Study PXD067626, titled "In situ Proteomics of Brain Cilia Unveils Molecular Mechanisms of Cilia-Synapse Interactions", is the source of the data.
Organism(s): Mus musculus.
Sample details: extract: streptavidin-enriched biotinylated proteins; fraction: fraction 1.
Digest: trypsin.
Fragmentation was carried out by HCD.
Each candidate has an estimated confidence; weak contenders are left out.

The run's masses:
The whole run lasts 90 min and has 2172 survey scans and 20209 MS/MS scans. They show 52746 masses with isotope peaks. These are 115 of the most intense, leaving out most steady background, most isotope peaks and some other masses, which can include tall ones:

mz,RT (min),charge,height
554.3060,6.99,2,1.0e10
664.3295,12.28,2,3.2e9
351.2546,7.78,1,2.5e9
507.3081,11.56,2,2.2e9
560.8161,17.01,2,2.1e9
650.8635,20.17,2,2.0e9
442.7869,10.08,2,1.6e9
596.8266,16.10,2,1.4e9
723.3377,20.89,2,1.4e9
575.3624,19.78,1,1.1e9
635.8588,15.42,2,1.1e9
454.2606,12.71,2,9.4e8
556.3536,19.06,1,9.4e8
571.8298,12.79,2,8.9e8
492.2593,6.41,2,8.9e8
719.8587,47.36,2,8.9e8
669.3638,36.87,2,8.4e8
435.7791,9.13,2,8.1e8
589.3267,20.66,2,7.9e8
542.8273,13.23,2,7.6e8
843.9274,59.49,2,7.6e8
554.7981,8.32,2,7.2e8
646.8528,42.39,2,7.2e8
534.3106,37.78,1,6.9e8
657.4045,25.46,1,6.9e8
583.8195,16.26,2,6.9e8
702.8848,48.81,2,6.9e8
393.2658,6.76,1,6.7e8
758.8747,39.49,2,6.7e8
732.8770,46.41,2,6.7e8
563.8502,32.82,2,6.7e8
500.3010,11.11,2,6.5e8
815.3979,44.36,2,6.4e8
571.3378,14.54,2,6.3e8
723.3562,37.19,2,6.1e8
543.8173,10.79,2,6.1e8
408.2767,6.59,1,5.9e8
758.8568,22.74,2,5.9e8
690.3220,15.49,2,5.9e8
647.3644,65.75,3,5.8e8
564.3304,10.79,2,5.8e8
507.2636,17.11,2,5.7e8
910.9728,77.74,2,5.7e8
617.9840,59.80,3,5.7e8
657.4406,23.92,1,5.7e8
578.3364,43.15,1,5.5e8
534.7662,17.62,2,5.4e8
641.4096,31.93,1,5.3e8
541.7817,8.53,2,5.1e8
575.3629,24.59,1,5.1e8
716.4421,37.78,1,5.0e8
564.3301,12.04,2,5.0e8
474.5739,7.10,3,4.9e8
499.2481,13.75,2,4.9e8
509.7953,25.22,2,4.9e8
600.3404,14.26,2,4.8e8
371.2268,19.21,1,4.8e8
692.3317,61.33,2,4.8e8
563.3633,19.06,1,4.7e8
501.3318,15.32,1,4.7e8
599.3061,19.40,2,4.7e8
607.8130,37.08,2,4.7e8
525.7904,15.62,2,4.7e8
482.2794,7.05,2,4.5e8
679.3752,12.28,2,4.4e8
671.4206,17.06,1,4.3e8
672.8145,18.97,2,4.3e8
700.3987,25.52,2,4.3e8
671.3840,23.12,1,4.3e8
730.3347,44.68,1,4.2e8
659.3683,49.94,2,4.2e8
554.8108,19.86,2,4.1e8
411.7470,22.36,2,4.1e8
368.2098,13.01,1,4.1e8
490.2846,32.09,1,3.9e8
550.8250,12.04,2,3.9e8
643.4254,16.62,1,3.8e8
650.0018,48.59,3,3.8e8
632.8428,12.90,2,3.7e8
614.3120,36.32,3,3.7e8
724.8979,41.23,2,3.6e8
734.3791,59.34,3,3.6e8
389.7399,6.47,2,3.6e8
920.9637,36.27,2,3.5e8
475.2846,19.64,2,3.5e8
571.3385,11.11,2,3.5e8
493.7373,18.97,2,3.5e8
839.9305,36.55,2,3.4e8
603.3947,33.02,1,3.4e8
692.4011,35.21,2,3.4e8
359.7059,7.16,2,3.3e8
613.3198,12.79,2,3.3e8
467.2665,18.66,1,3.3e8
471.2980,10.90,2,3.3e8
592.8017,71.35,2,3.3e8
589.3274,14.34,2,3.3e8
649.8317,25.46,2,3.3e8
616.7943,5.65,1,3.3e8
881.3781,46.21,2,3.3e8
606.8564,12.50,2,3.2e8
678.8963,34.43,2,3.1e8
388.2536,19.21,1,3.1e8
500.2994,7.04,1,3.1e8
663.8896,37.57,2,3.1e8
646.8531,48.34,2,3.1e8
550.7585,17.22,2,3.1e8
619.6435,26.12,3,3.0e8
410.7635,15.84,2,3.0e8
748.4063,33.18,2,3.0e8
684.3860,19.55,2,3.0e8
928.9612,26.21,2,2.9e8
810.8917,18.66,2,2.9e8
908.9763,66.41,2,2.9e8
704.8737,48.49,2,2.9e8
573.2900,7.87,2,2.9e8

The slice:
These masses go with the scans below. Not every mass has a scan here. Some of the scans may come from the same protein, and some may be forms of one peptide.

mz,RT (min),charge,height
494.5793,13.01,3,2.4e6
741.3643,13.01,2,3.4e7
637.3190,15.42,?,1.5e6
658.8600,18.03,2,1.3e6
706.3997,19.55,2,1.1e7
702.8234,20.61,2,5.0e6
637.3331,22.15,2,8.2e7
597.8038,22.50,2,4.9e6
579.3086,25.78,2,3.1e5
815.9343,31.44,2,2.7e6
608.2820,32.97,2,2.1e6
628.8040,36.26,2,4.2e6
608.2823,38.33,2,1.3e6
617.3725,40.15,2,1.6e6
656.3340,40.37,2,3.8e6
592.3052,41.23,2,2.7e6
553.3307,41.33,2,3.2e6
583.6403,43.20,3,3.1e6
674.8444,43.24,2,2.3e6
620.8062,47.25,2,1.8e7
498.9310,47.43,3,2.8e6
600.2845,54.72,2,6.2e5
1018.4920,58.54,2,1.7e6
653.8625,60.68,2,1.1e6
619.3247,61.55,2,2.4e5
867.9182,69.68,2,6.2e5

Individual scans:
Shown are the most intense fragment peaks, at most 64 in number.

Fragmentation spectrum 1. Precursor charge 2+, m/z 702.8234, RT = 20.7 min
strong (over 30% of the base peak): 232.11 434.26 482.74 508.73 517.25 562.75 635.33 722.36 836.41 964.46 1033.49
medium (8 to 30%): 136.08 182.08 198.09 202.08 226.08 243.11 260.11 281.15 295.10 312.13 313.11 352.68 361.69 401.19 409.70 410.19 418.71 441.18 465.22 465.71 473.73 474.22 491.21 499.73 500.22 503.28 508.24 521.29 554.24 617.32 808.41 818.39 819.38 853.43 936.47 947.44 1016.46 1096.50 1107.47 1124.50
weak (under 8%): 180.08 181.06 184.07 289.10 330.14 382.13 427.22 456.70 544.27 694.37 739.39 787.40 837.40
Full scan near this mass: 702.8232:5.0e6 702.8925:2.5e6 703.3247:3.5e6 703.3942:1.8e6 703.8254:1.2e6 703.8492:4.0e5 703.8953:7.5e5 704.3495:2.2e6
Peak assignments: 182.08 y1 +Y | 281.15 y2 +V | 441.18 y3 +C(cam) | 434.26 b1 +(tmtpro)-E | 521.29 b2 +S | 635.33 b3 +N | 722.36 b4 +S | 836.41 b5 +N | 964.46 b6 +Q | 1124.50 b7 +C(cam) | 503.28 b2-H2O | 617.32 b3-H2O | 818.39 b5-H2O | 819.38 b5-NH3 | 947.44 b6-NH3 | 1107.47 b7-NH3 | 694.37 a4 | 808.41 a5 | 936.47 a6 | 1096.50 a7 | 184.07 int. SN-H2O | 202.08 int. SN | 232.11 int. C(cam)V-CO | 243.11 int. NQ | 260.11 int. C(cam)V | 289.10 int. QC(cam) | 312.13 int. SNQ-H2O | 330.14 int. SNQ | 136.08 imm Y
Peptide: (tmtpro)-ESNSNQC(cam)VY [near certain, 99%]
From: Excitatory amino acid transporter 2 (Slc1a2, P43006)

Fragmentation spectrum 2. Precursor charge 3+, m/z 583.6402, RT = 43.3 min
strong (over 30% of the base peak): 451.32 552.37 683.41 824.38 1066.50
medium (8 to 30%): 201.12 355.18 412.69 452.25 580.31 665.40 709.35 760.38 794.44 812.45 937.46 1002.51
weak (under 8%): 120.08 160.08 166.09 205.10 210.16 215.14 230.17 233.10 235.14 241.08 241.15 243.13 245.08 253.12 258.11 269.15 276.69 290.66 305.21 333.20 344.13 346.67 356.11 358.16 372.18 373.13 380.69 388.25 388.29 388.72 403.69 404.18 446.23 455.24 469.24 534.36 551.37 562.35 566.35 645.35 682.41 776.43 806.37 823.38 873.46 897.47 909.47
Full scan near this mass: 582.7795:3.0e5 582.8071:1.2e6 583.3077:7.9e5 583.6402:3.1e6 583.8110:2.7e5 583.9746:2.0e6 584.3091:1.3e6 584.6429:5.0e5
Peak assignments: 451.32 y1 +K(tmtpro) | 552.37 y2 +T | 276.69 y2(2+) | 683.41 y3 +M | 812.45 y4 +E | 452.25 b1 +(tmtpro)-M(ox) | 580.31 b2 +Q | 709.35 b3 +E | 824.38 b4 +D | 937.46 b5 +I | 1066.50 b6 +E | 534.36 y2-H2O | 665.40 y3-H2O | 333.20 y3-H2O(2+) | 794.44 y4-H2O | 645.35 b3-CH4SO | 760.38 b4-CH4SO | 806.37 b4-H2O | 873.46 b5-CH4SO | 1002.51 b6-CH4SO | 909.47 a5 | 205.10 int. MT-CO | 215.14 int. IE-CO | 233.10 int. MT | 243.13 int. IE | 245.08 int. ED | 258.11 int. QE | 358.16 int. EDI | 373.13 int. QED | 305.21 whole tag
Peptide: (tmtpro)-M(ox)QEDIEMTK(tmtpro) [near certain, 99%]
From: Excitatory amino acid transporter 2 (Slc1a2, P43006)

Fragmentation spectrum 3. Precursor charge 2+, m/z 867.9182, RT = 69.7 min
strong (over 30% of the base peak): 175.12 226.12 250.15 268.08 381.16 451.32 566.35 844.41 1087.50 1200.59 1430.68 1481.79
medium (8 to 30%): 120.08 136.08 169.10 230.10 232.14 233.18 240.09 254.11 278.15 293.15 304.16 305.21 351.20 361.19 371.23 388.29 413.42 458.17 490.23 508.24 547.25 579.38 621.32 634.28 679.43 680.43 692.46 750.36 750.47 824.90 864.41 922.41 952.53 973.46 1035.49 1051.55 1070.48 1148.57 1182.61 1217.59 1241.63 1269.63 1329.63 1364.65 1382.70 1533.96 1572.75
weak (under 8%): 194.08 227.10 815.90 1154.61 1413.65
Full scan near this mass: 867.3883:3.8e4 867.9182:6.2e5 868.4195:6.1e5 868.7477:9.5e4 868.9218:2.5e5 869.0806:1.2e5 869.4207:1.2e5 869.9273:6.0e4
Peak assignments: -
Peptide: no reliable match

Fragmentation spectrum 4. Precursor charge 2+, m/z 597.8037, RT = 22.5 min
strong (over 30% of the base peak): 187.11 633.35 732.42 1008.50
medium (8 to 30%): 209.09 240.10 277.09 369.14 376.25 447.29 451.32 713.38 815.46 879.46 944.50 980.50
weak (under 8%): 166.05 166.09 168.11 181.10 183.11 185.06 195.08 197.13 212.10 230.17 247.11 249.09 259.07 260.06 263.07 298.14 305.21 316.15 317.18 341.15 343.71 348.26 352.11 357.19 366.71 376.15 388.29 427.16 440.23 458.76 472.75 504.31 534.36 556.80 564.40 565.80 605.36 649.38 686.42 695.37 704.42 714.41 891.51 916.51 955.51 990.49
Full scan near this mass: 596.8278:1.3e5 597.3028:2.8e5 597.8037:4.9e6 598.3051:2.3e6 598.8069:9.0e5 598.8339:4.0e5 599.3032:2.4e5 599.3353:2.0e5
Peak assignments: 187.11 y2 +PA | 316.15 y3 +E | 376.25 b1 +(tmtpro)-A | 447.29 b2 +A | 504.31 b3 +G | 633.35 b4 +E | 732.42 b5 +V | 879.46 b6 +M(ox) | 1008.50 b7 +E | 298.14 y3-H2O | 714.41 b5-H2O | 815.46 b6-CH4SO | 944.50 b7-CH4SO | 990.49 b7-H2O | 348.26 a1 | 605.36 a4 | 704.42 a5 | 980.50 a7 | 565.80 p-CH4SO(2+) | 247.11 int. VM(ox) | 249.09 int. M(ox)E-CO | 259.07 int. M(ox)E-H2O | 277.09 int. M(ox)E | 376.15 int. EVM(ox) | 305.21 whole tag
Peptide: (tmtpro)-AAGEVM(ox)EPA [near certain, 99%]
From: V-type proton ATPase subunit D (Atp6v1d, P57746)

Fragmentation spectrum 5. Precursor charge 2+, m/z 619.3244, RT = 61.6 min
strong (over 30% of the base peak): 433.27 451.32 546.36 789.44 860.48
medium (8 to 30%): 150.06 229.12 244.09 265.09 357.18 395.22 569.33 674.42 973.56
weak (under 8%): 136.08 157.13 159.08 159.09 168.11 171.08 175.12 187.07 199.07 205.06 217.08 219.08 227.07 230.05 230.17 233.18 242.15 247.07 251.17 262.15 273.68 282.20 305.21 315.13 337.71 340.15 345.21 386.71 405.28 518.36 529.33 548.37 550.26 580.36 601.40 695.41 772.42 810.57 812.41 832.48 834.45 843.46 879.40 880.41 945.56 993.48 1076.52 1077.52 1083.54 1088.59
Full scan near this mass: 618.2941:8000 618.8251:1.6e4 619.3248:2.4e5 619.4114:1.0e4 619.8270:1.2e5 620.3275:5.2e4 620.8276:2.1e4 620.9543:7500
Peak assignments: 150.06 y1 +M | 265.09 y2 +D | 433.27 b1 +(tmtpro)-Q | 546.36 b2 +I | 674.42 b3 +Q | 789.44 b4 +D | 860.48 b5 +A | 973.56 b6 +I | 1088.59 b7 +D | 247.07 y2-H2O | 529.33 b2-NH3 | 772.42 b4-NH3 | 843.46 b5-NH3 | 405.28 a1 | 518.36 a2 | 832.48 a5 | 945.56 a6 | 159.08 int. DA-CO | 187.07 int. DA | 229.12 int. ID | 242.15 int. IQ | 244.09 int. QD | 315.13 int. QDA | 357.18 int. IQD | 305.21 whole tag
Peptide: (tmtpro)-QIQDAIDM [near certain, 99%]
From: ATP synthase peripheral stalk subunit b, mitochondrial (Atp5pb, Q9CQQ7)

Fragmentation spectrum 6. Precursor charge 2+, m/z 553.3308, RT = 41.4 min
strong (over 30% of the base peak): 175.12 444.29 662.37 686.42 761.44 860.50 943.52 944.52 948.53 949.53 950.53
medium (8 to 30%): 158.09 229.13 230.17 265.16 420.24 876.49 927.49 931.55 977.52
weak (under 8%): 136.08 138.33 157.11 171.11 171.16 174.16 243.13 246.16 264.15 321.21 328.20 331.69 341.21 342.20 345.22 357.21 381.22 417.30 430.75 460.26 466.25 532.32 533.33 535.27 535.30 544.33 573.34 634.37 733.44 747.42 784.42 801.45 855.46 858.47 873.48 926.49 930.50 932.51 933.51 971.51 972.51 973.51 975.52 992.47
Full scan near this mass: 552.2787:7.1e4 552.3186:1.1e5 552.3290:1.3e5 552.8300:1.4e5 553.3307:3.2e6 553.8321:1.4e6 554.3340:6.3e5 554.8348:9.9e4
Peak assignments: 175.12 y1 +R | 246.16 y2 +A | 345.22 y3 +V | 444.29 y4 +V | 573.34 y5 +E | 686.42 y6 +L | 420.24 b1 +(tmtpro)-D | 533.33 b2 +L | 662.37 b3 +E | 761.44 b4 +V | 860.50 b5 +V | 931.55 b6 +A | 157.11 y1-H2O | 158.09 y1-NH3 | 229.13 y2-NH3 | 328.20 y3-NH3 | 634.37 a3 | 733.44 a4 | 544.33 p-H2O(2+) | 171.11 int. VA | 243.13 int. LE | 342.20 int. LEV
Peptide: (tmtpro)-DLEVVAR [near certain, 99%]
From: Excitatory amino acid transporter 2 (Slc1a2, P43006)

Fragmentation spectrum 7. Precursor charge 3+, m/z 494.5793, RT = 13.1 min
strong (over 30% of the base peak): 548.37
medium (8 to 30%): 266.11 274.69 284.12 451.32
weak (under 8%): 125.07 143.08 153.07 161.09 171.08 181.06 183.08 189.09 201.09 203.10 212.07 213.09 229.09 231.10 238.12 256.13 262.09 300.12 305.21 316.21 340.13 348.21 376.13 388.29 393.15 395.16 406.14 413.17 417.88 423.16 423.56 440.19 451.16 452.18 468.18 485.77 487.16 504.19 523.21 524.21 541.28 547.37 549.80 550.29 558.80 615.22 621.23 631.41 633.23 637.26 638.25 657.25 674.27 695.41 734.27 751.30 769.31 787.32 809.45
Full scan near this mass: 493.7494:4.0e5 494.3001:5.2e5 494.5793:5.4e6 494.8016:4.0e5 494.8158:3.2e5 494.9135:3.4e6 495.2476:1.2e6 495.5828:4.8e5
Peak assignments: 451.32 y1 +K(tmtpro) | 548.37 y2 +P | 274.69 y2(2+) | 695.41 y3 +M(ox) | 348.21 y3(2+) | 809.45 y4 +N | 201.09 b2 +(ac)-AS | 787.32 b8 | 631.41 y3-CH4SO | 316.21 y3-CH4SO(2+) | 183.08 b2-H2O | 284.12 b3-H2O | 413.17 b4-H2O | 769.31 b8-H2O | 161.09 int. ST-CO | 171.08 int. ST-H2O | 189.09 int. ST | 203.10 int. TE-CO | 213.09 int. TE-H2O | 229.09 int. NN | 231.10 int. TE | 262.09 int. NM(ox) | 376.13 int. NNM(ox) | 305.21 whole tag
Peptide: (ac)-ASTEGANNM(ox)PK(tmtpro) [near certain, 99%]
From: Excitatory amino acid transporter 2 (Slc1a2, P43006)

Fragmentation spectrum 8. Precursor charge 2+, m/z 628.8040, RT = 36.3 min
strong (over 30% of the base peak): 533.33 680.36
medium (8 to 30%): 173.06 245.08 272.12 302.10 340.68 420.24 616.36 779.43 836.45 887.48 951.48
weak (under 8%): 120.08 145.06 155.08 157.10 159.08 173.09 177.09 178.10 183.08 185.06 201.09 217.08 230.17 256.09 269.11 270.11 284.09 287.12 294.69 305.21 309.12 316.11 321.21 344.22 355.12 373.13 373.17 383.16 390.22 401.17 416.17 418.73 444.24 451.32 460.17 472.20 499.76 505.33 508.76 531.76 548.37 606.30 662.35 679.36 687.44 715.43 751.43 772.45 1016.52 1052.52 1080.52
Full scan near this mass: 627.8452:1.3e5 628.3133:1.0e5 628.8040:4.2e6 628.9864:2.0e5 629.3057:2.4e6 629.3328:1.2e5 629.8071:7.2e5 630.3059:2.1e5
Peak assignments: 177.09 y2 +AS | 420.24 b1 +(tmtpro)-D | 533.33 b2 +L | 680.36 b3 +M(ox) | 779.43 b4 +V | 836.45 b5 +G | 951.48 b6 +D | 1080.52 b7 +E | 159.08 y2-H2O | 460.17 y5-H2O | 616.36 b3-CH4SO | 662.35 b3-H2O | 715.43 b4-CH4SO | 772.45 b5-CH4SO | 887.48 b6-CH4SO | 1016.52 b7-CH4SO | 505.33 a2 | 751.43 a4 | 1052.52 a7 | 145.06 int. GD-CO | 157.10 int. VG | 173.06 int. GD | 173.09 int. EA-CO | 183.08 int. EA-H2O | 201.09 int. EA | 217.08 int. DE-CO | 245.08 int. DE | 272.12 int. VGD | 284.09 int. GDE-H2O | 302.10 int. GDE | 316.11 int. DEA | 373.13 int. GDEA | 401.17 int. VGDE | 305.21 whole tag
Peptide: (tmtpro)-DLM(ox)VGDEAS [near certain, 99%]
From: Actin-related protein 2 (Actr2, P61161)

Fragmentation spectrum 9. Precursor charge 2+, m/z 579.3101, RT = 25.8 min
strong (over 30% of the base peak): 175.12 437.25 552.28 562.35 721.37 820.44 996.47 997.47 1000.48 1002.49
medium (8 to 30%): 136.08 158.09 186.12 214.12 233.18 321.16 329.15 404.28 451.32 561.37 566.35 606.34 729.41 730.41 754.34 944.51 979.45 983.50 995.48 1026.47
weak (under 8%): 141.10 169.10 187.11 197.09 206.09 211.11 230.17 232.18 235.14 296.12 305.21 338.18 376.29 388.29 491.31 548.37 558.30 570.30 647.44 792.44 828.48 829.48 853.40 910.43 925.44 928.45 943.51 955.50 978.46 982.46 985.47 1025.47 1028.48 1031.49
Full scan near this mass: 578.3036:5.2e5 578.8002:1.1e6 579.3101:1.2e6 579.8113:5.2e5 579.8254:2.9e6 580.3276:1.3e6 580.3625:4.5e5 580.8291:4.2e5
Peak assignments: 175.12 y1 +R | 338.18 y2 +Y | 437.25 y3 +V | 552.28 y4 +D | 754.34 y6 +SD | 404.28 b1 +(tmtpro)-V | 491.31 b2 +S | 606.34 b3 +D | 721.37 b4 +D | 820.44 b5 +V | 983.50 b6 +Y | 158.09 y1-NH3 | 321.16 y2-NH3 | 376.29 a1 | 792.44 a5 | 955.50 a6 | 570.30 p-H2O(2+) | 136.08 imm Y | 305.21 whole tag
Peptide: (tmtpro)-VSDDVYR [near certain, 99%]
From: Carnitine O-acetyltransferase (Crat, P47934)

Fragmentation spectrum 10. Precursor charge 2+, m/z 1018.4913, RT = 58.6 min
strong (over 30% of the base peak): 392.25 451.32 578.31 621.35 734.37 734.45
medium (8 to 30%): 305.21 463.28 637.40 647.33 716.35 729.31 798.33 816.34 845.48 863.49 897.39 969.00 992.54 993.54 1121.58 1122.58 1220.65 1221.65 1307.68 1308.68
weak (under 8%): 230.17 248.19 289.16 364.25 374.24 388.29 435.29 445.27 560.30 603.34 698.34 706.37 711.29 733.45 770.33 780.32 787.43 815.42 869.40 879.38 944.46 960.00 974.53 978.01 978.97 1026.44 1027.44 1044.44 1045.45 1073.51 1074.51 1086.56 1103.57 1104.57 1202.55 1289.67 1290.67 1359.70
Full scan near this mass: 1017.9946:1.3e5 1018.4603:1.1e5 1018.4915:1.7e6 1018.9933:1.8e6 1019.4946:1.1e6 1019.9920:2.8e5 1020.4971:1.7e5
Peak assignments: 451.32 y1 +K(tmtpro) | 637.40 y2 +W | 734.45 y3 +P | 863.49 y4 +E | 992.54 y5 +E | 1121.58 y6 +E | 1220.65 y7 +V | 1307.68 y8 +S | 392.25 b1 +(tmtpro)-S | 463.28 b2 +A | 578.31 b3 +D | 729.31 b4 +C(triox) | 816.34 b5 +S | 1044.44 b7 +VE | 845.48 y4-H2O | 974.53 y5-H2O | 1103.57 y6-H2O | 1289.67 y8-H2O | 445.27 b2-H2O | 560.30 b3-H2O | 711.29 b4-H2O | 798.33 b5-H2O | 897.39 b6-H2O | 1026.44 b7-H2O | 364.25 a1 | 435.29 a2 | 305.21 whole tag | 1027.44 b7-H2O+i | 1045.45 b7+i | 1104.57 y6-H2O+i | 1122.58 y6+i
Peptide: (tmtpro)-SADC(triox)SVEEEPWK(tmtpro) [very likely, 90%]
From: Excitatory amino acid transporter 2 (Slc1a2, P43006)

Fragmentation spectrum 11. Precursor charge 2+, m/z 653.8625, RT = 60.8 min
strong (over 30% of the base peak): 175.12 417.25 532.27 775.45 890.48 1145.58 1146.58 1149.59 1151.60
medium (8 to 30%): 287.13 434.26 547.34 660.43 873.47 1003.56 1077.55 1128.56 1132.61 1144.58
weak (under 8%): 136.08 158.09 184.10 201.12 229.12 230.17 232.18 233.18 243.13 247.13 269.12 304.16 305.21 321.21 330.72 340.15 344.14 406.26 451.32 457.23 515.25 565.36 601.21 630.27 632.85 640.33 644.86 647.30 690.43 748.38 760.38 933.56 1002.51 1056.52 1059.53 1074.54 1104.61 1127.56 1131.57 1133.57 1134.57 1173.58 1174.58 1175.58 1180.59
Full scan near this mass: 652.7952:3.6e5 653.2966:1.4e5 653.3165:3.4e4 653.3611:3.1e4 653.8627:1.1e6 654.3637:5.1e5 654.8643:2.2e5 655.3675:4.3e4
Peak assignments: 175.12 y1 +R | 304.16 y2 +E | 417.25 y3 +I | 532.27 y4 +D | 647.30 y5 +D | 760.38 y6 +I | 873.47 y7 +L | 434.26 b1 +(tmtpro)-E | 547.34 b2 +L | 660.43 b3 +I | 775.45 b4 +D | 890.48 b5 +D | 1003.56 b6 +I | 1132.61 b7 +E | 158.09 y1-NH3 | 287.13 y2-NH3 | 515.25 y4-NH3 | 630.27 y5-NH3 | 406.26 a1 | 1104.61 a7 | 644.86 p-H2O(2+) | 201.12 int. ID-CO | 229.12 int. ID | 243.13 int. IE | 344.14 int. IDD | 457.23 int. LIDD | 305.21 whole tag
Peptide: (tmtpro)-ELIDDIER [near certain, 99%]
From: Cytohesin-3 (Cyth3, O08967)

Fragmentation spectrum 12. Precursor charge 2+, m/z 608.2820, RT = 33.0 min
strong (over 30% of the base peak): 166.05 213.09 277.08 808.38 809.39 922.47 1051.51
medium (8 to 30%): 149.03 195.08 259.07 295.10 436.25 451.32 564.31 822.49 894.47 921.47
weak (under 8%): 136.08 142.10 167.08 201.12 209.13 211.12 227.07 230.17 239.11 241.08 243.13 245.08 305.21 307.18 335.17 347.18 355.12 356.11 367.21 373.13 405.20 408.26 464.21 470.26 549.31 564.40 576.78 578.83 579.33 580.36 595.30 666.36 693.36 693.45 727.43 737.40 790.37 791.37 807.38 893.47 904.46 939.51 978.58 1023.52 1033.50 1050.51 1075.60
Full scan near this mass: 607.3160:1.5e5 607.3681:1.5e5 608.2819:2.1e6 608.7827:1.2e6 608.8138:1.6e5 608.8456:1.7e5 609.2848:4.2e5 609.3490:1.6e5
Peak assignments: 166.05 y1 +M(ox) | 295.10 y2 +E | 436.25 b1 +(tmtpro)-M | 564.31 b2 +Q | 693.36 b3 +E | 808.38 b4 +D | 921.47 b5 +I | 1050.51 b6 +E | 277.08 y2-H2O | 790.37 b4-H2O | 408.26 a1 | 893.47 a5 | 355.12 int. QED-H2O | 373.13 int. QED | 305.21 whole tag
Peptide: (tmtpro)-MQEDIEM(ox) [near certain, 99%]
From: Excitatory amino acid transporter 2 (Slc1a2, P43006)

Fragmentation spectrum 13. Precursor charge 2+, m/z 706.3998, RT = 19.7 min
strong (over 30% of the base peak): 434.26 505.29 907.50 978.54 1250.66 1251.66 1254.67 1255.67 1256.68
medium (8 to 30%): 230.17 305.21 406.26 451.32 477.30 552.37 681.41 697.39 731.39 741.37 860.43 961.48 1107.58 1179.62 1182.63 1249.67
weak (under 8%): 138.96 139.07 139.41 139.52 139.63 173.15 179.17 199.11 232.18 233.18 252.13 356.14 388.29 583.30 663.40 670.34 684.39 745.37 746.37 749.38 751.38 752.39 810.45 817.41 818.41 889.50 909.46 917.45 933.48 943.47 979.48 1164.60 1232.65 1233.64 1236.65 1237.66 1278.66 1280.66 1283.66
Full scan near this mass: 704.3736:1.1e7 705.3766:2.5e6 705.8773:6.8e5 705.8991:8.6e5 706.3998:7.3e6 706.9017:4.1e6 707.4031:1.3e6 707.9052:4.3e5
Peak assignments: 451.32 y1 +K(tmtpro) | 552.37 y2 +T | 681.41 y3 +E | 810.45 y4 +E | 907.50 y5 +P | 978.54 y6 +A | 434.26 b1 +(tmtpro)-E | 505.29 b2 +A | 731.39 b4 +PE | 860.43 b5 +E | 961.48 b6 +T | 663.40 y3-H2O | 889.50 y5-H2O | 943.47 b6-H2O | 406.26 a1 | 477.30 a2 | 933.48 a6 | 697.39 p-H2O(2+) | 356.14 int. PEE | 305.21 whole tag
Peptide: (tmtpro)-EAPEETK(tmtpro) [near certain, 99%]
From: Excitatory amino acid transporter 2 (Slc1a2, P43006) (or a close relative)

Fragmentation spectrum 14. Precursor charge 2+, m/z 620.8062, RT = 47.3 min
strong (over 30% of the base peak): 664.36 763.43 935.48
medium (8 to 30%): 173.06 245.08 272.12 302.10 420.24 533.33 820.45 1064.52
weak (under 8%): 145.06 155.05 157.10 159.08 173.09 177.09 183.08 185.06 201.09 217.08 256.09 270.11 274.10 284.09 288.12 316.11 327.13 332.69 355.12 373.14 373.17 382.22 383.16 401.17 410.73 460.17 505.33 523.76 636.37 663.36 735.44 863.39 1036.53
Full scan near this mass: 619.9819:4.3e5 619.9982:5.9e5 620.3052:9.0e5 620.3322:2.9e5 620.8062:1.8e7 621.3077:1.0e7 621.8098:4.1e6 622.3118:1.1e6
Compared with scan 8, the neutral mass is about 16.00 Da lighter. Recurring here: that scan's b1, b2 and y2. Moved by the same mass: that scan's b3 to 664.36, b4 to 763.43, b5 to 820.45, b6 to 935.48, b7 to 1064.52.
Peak assignments: 177.09 y2 +AS | 420.24 b1 +(tmtpro)-D | 533.33 b2 +L | 664.36 b3 +M | 763.43 b4 +V | 820.45 b5 +G | 935.48 b6 +D | 1064.52 b7 +E | 159.08 y2-H2O | 288.12 y3-H2O | 460.17 y5-H2O | 505.33 a2 | 636.37 a3 | 735.44 a4 | 1036.53 a7 | 145.06 int. GD-CO | 157.10 int. VG | 173.06 int. GD | 173.09 int. EA-CO | 183.08 int. EA-H2O | 201.09 int. EA | 217.08 int. DE-CO | 245.08 int. DE | 272.12 int. VGD | 284.09 int. GDE-H2O | 302.10 int. GDE | 316.11 int. DEA | 373.14 int. GDEA | 401.17 int. VGDE
Peptide: (tmtpro)-DLMVGDEAS [near certain, 99%]
From: Actin-related protein 2 (Actr2, P61161)

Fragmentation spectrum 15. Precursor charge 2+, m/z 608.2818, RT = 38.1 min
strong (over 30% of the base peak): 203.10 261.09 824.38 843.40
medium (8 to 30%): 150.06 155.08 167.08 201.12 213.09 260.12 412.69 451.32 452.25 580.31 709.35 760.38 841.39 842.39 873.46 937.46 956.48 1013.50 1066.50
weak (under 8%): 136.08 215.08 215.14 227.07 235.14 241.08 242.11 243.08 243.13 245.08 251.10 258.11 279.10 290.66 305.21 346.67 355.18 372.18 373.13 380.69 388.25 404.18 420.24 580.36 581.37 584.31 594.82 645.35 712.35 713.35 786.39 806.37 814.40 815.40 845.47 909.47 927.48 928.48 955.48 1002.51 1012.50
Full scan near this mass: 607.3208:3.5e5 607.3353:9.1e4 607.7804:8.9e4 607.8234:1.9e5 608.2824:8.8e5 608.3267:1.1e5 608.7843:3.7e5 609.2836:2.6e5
Relative to scan 2, the neutral mass is about 533.35 Da lighter. Shared peaks include scan 2's b1, b2, b3, b4, b5 and b6. Shifted by that mass: scan 2's y3 to 150.06 (y1 here), y4 to 279.10 (y2 here).
Peak assignments: 150.06 y1 +M | 279.10 y2 +E | 452.25 b1 +(tmtpro)-M(ox) | 580.31 b2 +Q | 709.35 b3 +E | 824.38 b4 +D | 937.46 b5 +I | 1066.50 b6 +E | 261.09 y2-H2O | 645.35 b3-CH4SO | 760.38 b4-CH4SO | 806.37 b4-H2O | 873.46 b5-CH4SO | 1002.51 b6-CH4SO | 909.47 a5 | 373.13 int. QED | 305.21 whole tag
Peptide: (tmtpro)-M(ox)QEDIEM [near certain, 99%]
From: Excitatory amino acid transporter 2 (Slc1a2, P43006)

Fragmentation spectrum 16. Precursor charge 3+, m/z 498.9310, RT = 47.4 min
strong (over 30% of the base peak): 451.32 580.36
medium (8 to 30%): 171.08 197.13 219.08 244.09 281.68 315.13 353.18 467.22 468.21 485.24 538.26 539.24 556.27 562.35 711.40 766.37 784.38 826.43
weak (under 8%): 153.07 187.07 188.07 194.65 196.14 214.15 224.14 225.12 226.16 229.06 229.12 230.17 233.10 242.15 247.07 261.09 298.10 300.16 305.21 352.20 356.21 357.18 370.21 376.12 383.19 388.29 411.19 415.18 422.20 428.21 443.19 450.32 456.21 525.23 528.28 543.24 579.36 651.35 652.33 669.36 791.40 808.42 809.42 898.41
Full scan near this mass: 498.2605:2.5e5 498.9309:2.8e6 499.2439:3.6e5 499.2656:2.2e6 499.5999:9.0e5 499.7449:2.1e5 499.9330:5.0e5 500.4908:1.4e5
Peak assignments: 451.32 y1 +K(tmtpro) | 226.16 y1(2+) | 580.36 y2 +E | 711.40 y3 +M | 356.21 y3(2+) | 826.43 y4 +D | 242.15 b2 +QI | 370.21 b3 +Q | 485.24 b4 +D | 556.27 b5 +A | 669.36 b6 +I | 784.38 b7 +D | 562.35 y2-H2O | 281.68 y2-H2O(2+) | 808.42 y4-H2O | 224.14 b2-H2O | 225.12 b2-NH3 | 352.20 b3-H2O | 353.18 b3-NH3 | 467.22 b4-H2O | 468.21 b4-NH3 | 538.26 b5-H2O | 539.24 b5-NH3 | 651.35 b6-H2O | 652.33 b6-NH3 | 766.37 b7-H2O | 214.15 a2 | 528.28 a5 | 187.07 int. DA | 219.08 int. DM-CO | 229.12 int. ID | 233.10 int. ME-CO | 244.09 int. QD | 247.07 int. DM | 261.09 int. ME | 300.16 int. DAI | 315.13 int. QDA | 357.18 int. IQD | 376.12 int. DME | 415.18 int. DAID | 428.21 int. IQDA | 305.21 whole tag
Peptide: QIQDAIDMEK(tmtpro) [near certain, 99%]
From: ATP synthase peripheral stalk subunit b, mitochondrial (Atp5pb, Q9CQQ7)

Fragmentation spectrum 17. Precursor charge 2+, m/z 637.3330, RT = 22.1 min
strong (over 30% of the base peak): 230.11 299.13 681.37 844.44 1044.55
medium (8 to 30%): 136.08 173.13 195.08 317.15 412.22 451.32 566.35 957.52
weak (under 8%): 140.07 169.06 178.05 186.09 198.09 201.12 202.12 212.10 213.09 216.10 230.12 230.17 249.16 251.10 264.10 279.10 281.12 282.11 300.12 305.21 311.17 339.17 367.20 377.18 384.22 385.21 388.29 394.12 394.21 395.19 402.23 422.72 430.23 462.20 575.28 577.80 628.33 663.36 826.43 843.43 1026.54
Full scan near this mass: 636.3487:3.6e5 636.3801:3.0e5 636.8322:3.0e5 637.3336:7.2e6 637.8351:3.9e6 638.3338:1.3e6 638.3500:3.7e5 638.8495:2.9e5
Peak assignments: 451.32 y1 +K(tmtpro) | 566.35 y2 +D | 681.37 y3 +D | 844.44 y4 +Y | 422.72 y4(2+) | 957.52 y5 +I | 1044.55 y6 +S | 230.11 b2 +TQ | 317.15 b3 +S | 430.23 b4 +I | 663.36 y3-H2O | 826.43 y4-H2O | 1026.54 y6-H2O | 577.80 y7-H2O(2+) | 212.10 b2-H2O | 213.09 b2-NH3 | 299.13 b3-H2O | 300.12 b3-NH3 | 412.22 b4-H2O | 575.28 b5-H2O | 202.12 a2 | 402.23 a4 | 628.33 p-H2O(2+) | 173.13 int. SI-CO | 198.09 int. QS-H2O | 201.12 int. SI | 216.10 int. QS | 251.10 int. YD-CO | 279.10 int. YD | 394.12 int. YDD | 136.08 imm Y | 305.21 whole tag
Peptide: TQSIYDDK(tmtpro) [near certain, 99%]
From: Excitatory amino acid transporter 2 (Slc1a2, P43006)

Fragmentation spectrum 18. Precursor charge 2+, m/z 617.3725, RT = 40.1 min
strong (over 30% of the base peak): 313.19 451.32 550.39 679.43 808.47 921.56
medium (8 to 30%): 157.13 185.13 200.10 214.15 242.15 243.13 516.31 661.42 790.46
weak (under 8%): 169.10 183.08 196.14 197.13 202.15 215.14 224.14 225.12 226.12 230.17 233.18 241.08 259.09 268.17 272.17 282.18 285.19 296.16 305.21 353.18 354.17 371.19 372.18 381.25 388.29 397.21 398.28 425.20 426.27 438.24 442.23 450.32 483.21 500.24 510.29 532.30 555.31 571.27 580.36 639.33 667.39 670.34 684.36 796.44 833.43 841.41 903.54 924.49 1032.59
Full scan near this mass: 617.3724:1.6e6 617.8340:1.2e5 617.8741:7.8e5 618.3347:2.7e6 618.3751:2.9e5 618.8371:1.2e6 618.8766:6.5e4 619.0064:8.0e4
Peak assignments: 451.32 y1 +K(tmtpro) | 550.39 y2 +V | 679.43 y3 +E | 808.47 y4 +E | 921.56 y5 +L | 185.13 b2 +IA | 313.19 b3 +Q | 426.27 b4 +L | 555.31 b5 +E | 684.36 b6 +E | 661.42 y3-H2O | 790.46 y4-H2O | 903.54 y5-H2O | 1032.59 y6-NH3 | 516.31 y6-H2O(2+) | 296.16 b3-NH3 | 157.13 a2 | 285.19 a3 | 398.28 a4 | 200.10 int. AQ | 214.15 int. QL-CO | 215.14 int. LE-CO | 225.12 int. LE-H2O | 241.08 int. EE-H2O | 242.15 int. QL | 243.13 int. LE | 259.09 int. EE | 353.18 int. QLE-H2O | 354.17 int. LEE-H2O | 371.19 int. QLE | 372.18 int. LEE | 442.23 int. AQLE | 500.24 int. QLEE | 305.21 whole tag
Peptide: IAQLEEVK(tmtpro) [near certain, 99%]
From: ATP synthase peripheral stalk subunit b, mitochondrial (Atp5pb, Q9CQQ7)

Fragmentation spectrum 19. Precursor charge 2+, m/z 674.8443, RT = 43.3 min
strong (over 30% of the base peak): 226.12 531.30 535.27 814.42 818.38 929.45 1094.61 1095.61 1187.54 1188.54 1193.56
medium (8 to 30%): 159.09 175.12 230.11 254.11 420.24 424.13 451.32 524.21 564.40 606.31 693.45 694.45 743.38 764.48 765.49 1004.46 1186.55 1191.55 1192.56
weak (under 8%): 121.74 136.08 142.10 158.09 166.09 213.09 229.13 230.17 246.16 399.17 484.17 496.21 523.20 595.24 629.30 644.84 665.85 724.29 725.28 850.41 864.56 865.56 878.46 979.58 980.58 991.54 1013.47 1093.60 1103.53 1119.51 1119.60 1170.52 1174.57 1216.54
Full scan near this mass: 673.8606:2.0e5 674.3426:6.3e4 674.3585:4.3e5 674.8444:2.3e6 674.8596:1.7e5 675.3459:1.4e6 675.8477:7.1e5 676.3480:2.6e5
Peak assignments: 175.12 y1 +R | 246.16 y2 +A | 531.30 y4 +WV | 743.38 y6 +PD | 814.42 y7 +A | 929.45 y8 +D | 420.24 b1 +(tmtpro)-D | 535.27 b2 +D | 606.31 b3 +A | 818.38 b5 +PD | 1004.46 b6 +W | 1103.53 b7 +V | 1174.57 b8 +A | 158.09 y1-NH3 | 229.13 y2-NH3 | 629.30 y5-NH3 | 399.17 int. PDW | 159.09 imm W
Peptide: (tmtpro)-DDAPDWVAR [near certain, 99%]
From: Amidophosphoribosyltransferase (Ppat, Q8CIH9)

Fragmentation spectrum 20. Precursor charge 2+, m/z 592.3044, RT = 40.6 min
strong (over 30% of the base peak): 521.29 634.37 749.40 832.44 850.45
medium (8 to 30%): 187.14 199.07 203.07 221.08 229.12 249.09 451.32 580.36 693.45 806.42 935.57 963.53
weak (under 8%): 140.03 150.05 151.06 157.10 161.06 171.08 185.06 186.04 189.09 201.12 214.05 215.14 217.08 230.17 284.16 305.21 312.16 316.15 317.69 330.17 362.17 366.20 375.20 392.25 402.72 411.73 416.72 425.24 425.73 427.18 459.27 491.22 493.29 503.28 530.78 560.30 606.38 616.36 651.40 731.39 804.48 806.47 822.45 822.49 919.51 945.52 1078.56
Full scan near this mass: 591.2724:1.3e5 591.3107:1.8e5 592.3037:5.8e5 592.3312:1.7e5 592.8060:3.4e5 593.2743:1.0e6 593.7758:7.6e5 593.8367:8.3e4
Peak assignments: 221.08 y2 +DS | 392.25 b1 +(tmtpro)-S | 521.29 b2 +E | 634.37 b3 +L | 749.40 b4 +D | 850.45 b5 +T | 963.53 b6 +I | 1078.56 b7 +D | 203.07 y2-H2O | 316.15 y3-H2O | 503.28 b2-H2O | 616.36 b3-H2O | 731.39 b4-H2O | 832.44 b5-H2O | 945.52 b6-H2O | 493.29 a2 | 606.38 a3 | 822.45 a5 | 187.14 int. TI-CO | 189.09 int. DT-CO | 199.07 int. DT-H2O | 201.12 int. LD-CO | 215.14 int. TI | 217.08 int. DT | 229.12 int. LD | 312.16 int. LDT-H2O | 330.17 int. LDT | 305.21 whole tag
Peptide: (tmtpro)-SELDTIDS [near certain, 99%]
From: Excitatory amino acid transporter 2 (Slc1a2, P43006)

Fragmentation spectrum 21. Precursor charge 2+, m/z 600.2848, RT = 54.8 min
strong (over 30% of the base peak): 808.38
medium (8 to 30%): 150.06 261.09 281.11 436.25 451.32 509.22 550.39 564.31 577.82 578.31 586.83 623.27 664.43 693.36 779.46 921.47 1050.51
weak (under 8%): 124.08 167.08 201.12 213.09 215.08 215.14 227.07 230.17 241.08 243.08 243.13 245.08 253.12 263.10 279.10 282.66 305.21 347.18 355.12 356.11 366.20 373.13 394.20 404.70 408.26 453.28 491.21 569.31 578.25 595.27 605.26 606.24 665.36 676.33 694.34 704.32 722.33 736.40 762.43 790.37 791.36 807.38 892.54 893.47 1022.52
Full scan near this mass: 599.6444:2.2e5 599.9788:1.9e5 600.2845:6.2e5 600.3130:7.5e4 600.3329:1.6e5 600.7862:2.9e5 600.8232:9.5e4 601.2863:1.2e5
Compared with scan 15, this peptide measures about 15.99 Da lighter. The peaks in common include scan 15's y1 and y2. Shifted by that mass: scan 15's b1 to 436.25, b2 to 564.31, b3 to 693.36, b4 to 808.38, b5 to 921.47.
Peak assignments: 150.06 y1 +M | 279.10 y2 +E | 436.25 b1 +(tmtpro)-M | 564.31 b2 +Q | 693.36 b3 +E | 808.38 b4 +D | 921.47 b5 +I | 1050.51 b6 +E | 261.09 y2-H2O | 676.33 b3-NH3 | 790.37 b4-H2O | 791.36 b4-NH3 | 408.26 a1 | 665.36 a3 | 893.47 a5 | 1022.52 a6 | 215.14 int. IE-CO | 227.07 int. ED-H2O | 243.13 int. IE | 245.08 int. ED | 355.12 int. QED-H2O | 373.13 int. QED | 305.21 whole tag
Peptide: (tmtpro)-MQEDIEM [near certain, 99%]
From: Excitatory amino acid transporter 2 (Slc1a2, P43006)

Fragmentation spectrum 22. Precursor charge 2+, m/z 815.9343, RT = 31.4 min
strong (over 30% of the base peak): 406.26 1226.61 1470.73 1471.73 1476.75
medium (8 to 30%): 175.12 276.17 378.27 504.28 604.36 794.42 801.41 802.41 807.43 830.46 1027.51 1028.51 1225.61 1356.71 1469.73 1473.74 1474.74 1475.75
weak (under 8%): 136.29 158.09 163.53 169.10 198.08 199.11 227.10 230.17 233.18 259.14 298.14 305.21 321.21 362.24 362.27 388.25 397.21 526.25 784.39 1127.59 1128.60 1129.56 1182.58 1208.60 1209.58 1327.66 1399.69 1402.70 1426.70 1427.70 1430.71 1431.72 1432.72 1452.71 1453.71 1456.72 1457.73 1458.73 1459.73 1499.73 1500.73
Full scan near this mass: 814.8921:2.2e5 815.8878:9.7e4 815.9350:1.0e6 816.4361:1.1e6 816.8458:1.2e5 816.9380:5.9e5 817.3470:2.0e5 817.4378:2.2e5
Peak assignments: 175.12 y1 +R | 276.17 y2 +T | 504.28 y4 +VE | 801.41 y7 +PAE | 1027.51 y9 +PE | 1225.61 y11 +PT | 406.26 b1 +(tmtpro)-T | 604.36 b3 +PT | 830.46 b5 +PE | 1127.59 b8 +PAE | 158.09 y1-NH3 | 259.14 y2-NH3 | 784.39 y7-NH3 | 378.27 a1 | 298.14 int. EPA | 397.21 int. PAEV | 526.25 int. PAEVE | 305.21 whole tag
Peptide: (tmtpro)-TPTPEPAEVETR [near certain, 99%]
From: Nuclear receptor-binding protein (Nrbp1, Q99J45)

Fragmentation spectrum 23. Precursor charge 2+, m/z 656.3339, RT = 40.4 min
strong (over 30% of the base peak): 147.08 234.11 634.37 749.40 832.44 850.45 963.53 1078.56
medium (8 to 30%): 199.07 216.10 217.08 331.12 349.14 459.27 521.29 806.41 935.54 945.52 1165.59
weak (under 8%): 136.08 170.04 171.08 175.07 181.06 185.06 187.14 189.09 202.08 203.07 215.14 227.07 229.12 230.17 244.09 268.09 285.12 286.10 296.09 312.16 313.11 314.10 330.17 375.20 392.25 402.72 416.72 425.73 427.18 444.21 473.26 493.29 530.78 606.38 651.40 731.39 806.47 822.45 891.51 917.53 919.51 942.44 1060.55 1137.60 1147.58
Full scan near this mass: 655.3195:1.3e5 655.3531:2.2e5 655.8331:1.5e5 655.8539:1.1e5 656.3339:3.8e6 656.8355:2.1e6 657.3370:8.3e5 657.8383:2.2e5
Against scan 20, this peptide measures about 128.06 Da heavier. Shared peaks include that scan's b1, b2, b3, b4, b5, b6 and b7. Shifted by that mass: scan 20's y2 to 349.14 (y3 here).
Peak assignments: 147.08 y1 +Q | 234.11 y2 +S | 349.14 y3 +D | 392.25 b1 +(tmtpro)-S | 521.29 b2 +E | 634.37 b3 +L | 749.40 b4 +D | 850.45 b5 +T | 963.53 b6 +I | 1078.56 b7 +D | 1165.59 b8 +S | 216.10 y2-H2O | 217.08 y2-NH3 | 331.12 y3-H2O | 444.21 y4-H2O | 731.39 b4-H2O | 832.44 b5-H2O | 945.52 b6-H2O | 1060.55 b7-H2O | 1147.58 b8-H2O | 493.29 a2 | 606.38 a3 | 822.45 a5 | 935.54 a6 | 1137.60 a8 | 175.07 int. DS-CO | 185.06 int. DS-H2O | 187.14 int. TI-CO | 203.07 int. DS | 215.14 int. TI | 229.12 int. LD | 312.16 int. LDT-H2O | 330.17 int. LDT
Peptide: (tmtpro)-SELDTIDSQ [near certain, 99%]
From: Excitatory amino acid transporter 2 (Slc1a2, P43006)

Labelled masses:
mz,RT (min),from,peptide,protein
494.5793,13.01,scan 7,(ac)-ASTEGANNM(ox)PK(tmtpro),Slc1a2
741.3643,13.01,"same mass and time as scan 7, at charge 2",(ac)-ASTEGANNM(ox)PK(tmtpro),Slc1a2
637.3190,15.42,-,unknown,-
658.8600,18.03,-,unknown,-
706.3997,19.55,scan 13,(tmtpro)-EAPEETK(tmtpro),Slc1a2 (or a close relative)
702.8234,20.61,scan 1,(tmtpro)-ESNSNQC(cam)VY,Slc1a2
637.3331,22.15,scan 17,TQSIYDDK(tmtpro),Slc1a2
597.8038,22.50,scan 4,(tmtpro)-AAGEVM(ox)EPA,Atp6v1d
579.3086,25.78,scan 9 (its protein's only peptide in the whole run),(tmtpro)-VSDDVYR,Crat (rests on one peptide)
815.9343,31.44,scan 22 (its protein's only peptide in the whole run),(tmtpro)-TPTPEPAEVETR,Nrbp1 (rests on one peptide)
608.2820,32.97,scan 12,(tmtpro)-MQEDIEM(ox),Slc1a2
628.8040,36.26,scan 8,(tmtpro)-DLM(ox)VGDEAS,Actr2
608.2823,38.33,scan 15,(tmtpro)-M(ox)QEDIEM,Slc1a2
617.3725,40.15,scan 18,IAQLEEVK(tmtpro),Atp5pb
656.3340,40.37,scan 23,(tmtpro)-SELDTIDSQ,Slc1a2
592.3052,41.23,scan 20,(tmtpro)-SELDTIDS,Slc1a2
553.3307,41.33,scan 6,(tmtpro)-DLEVVAR,Slc1a2
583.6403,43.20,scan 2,(tmtpro)-M(ox)QEDIEMTK(tmtpro),Slc1a2
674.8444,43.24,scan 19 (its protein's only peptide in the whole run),(tmtpro)-DDAPDWVAR,Ppat (rests on one peptide)
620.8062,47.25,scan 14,(tmtpro)-DLMVGDEAS,Actr2
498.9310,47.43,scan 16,QIQDAIDMEK(tmtpro),Atp5pb
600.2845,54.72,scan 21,(tmtpro)-MQEDIEM,Slc1a2
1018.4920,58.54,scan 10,(tmtpro)-SADC(triox)SVEEEPWK(tmtpro),Slc1a2
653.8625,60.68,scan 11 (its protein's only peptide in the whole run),(tmtpro)-ELIDDIER,Cyth3 (rests on one peptide)
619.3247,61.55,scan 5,(tmtpro)-QIQDAIDM,Atp5pb
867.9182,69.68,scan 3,unknown,-

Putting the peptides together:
- Scans 1, 2, 6, 7, 10, 12, 13, 15, 17, 20, 21 and 23: 10 peptides of Excitatory amino acid transporter 2 (Slc1a2, P43006). These scans cover residues 2-12, 220-226, 304-310, 498-506, 509-525, 529-537 and 558-569 of its 572 residues. 1 of the peptides could also come from a close relative.
- Scans 5, 16 and 18: 3 peptides of ATP synthase peripheral stalk subunit b, mitochondrial (Atp5pb, Q9CQQ7). These scans cover residues 132-139 and 145-154 of its 256 residues.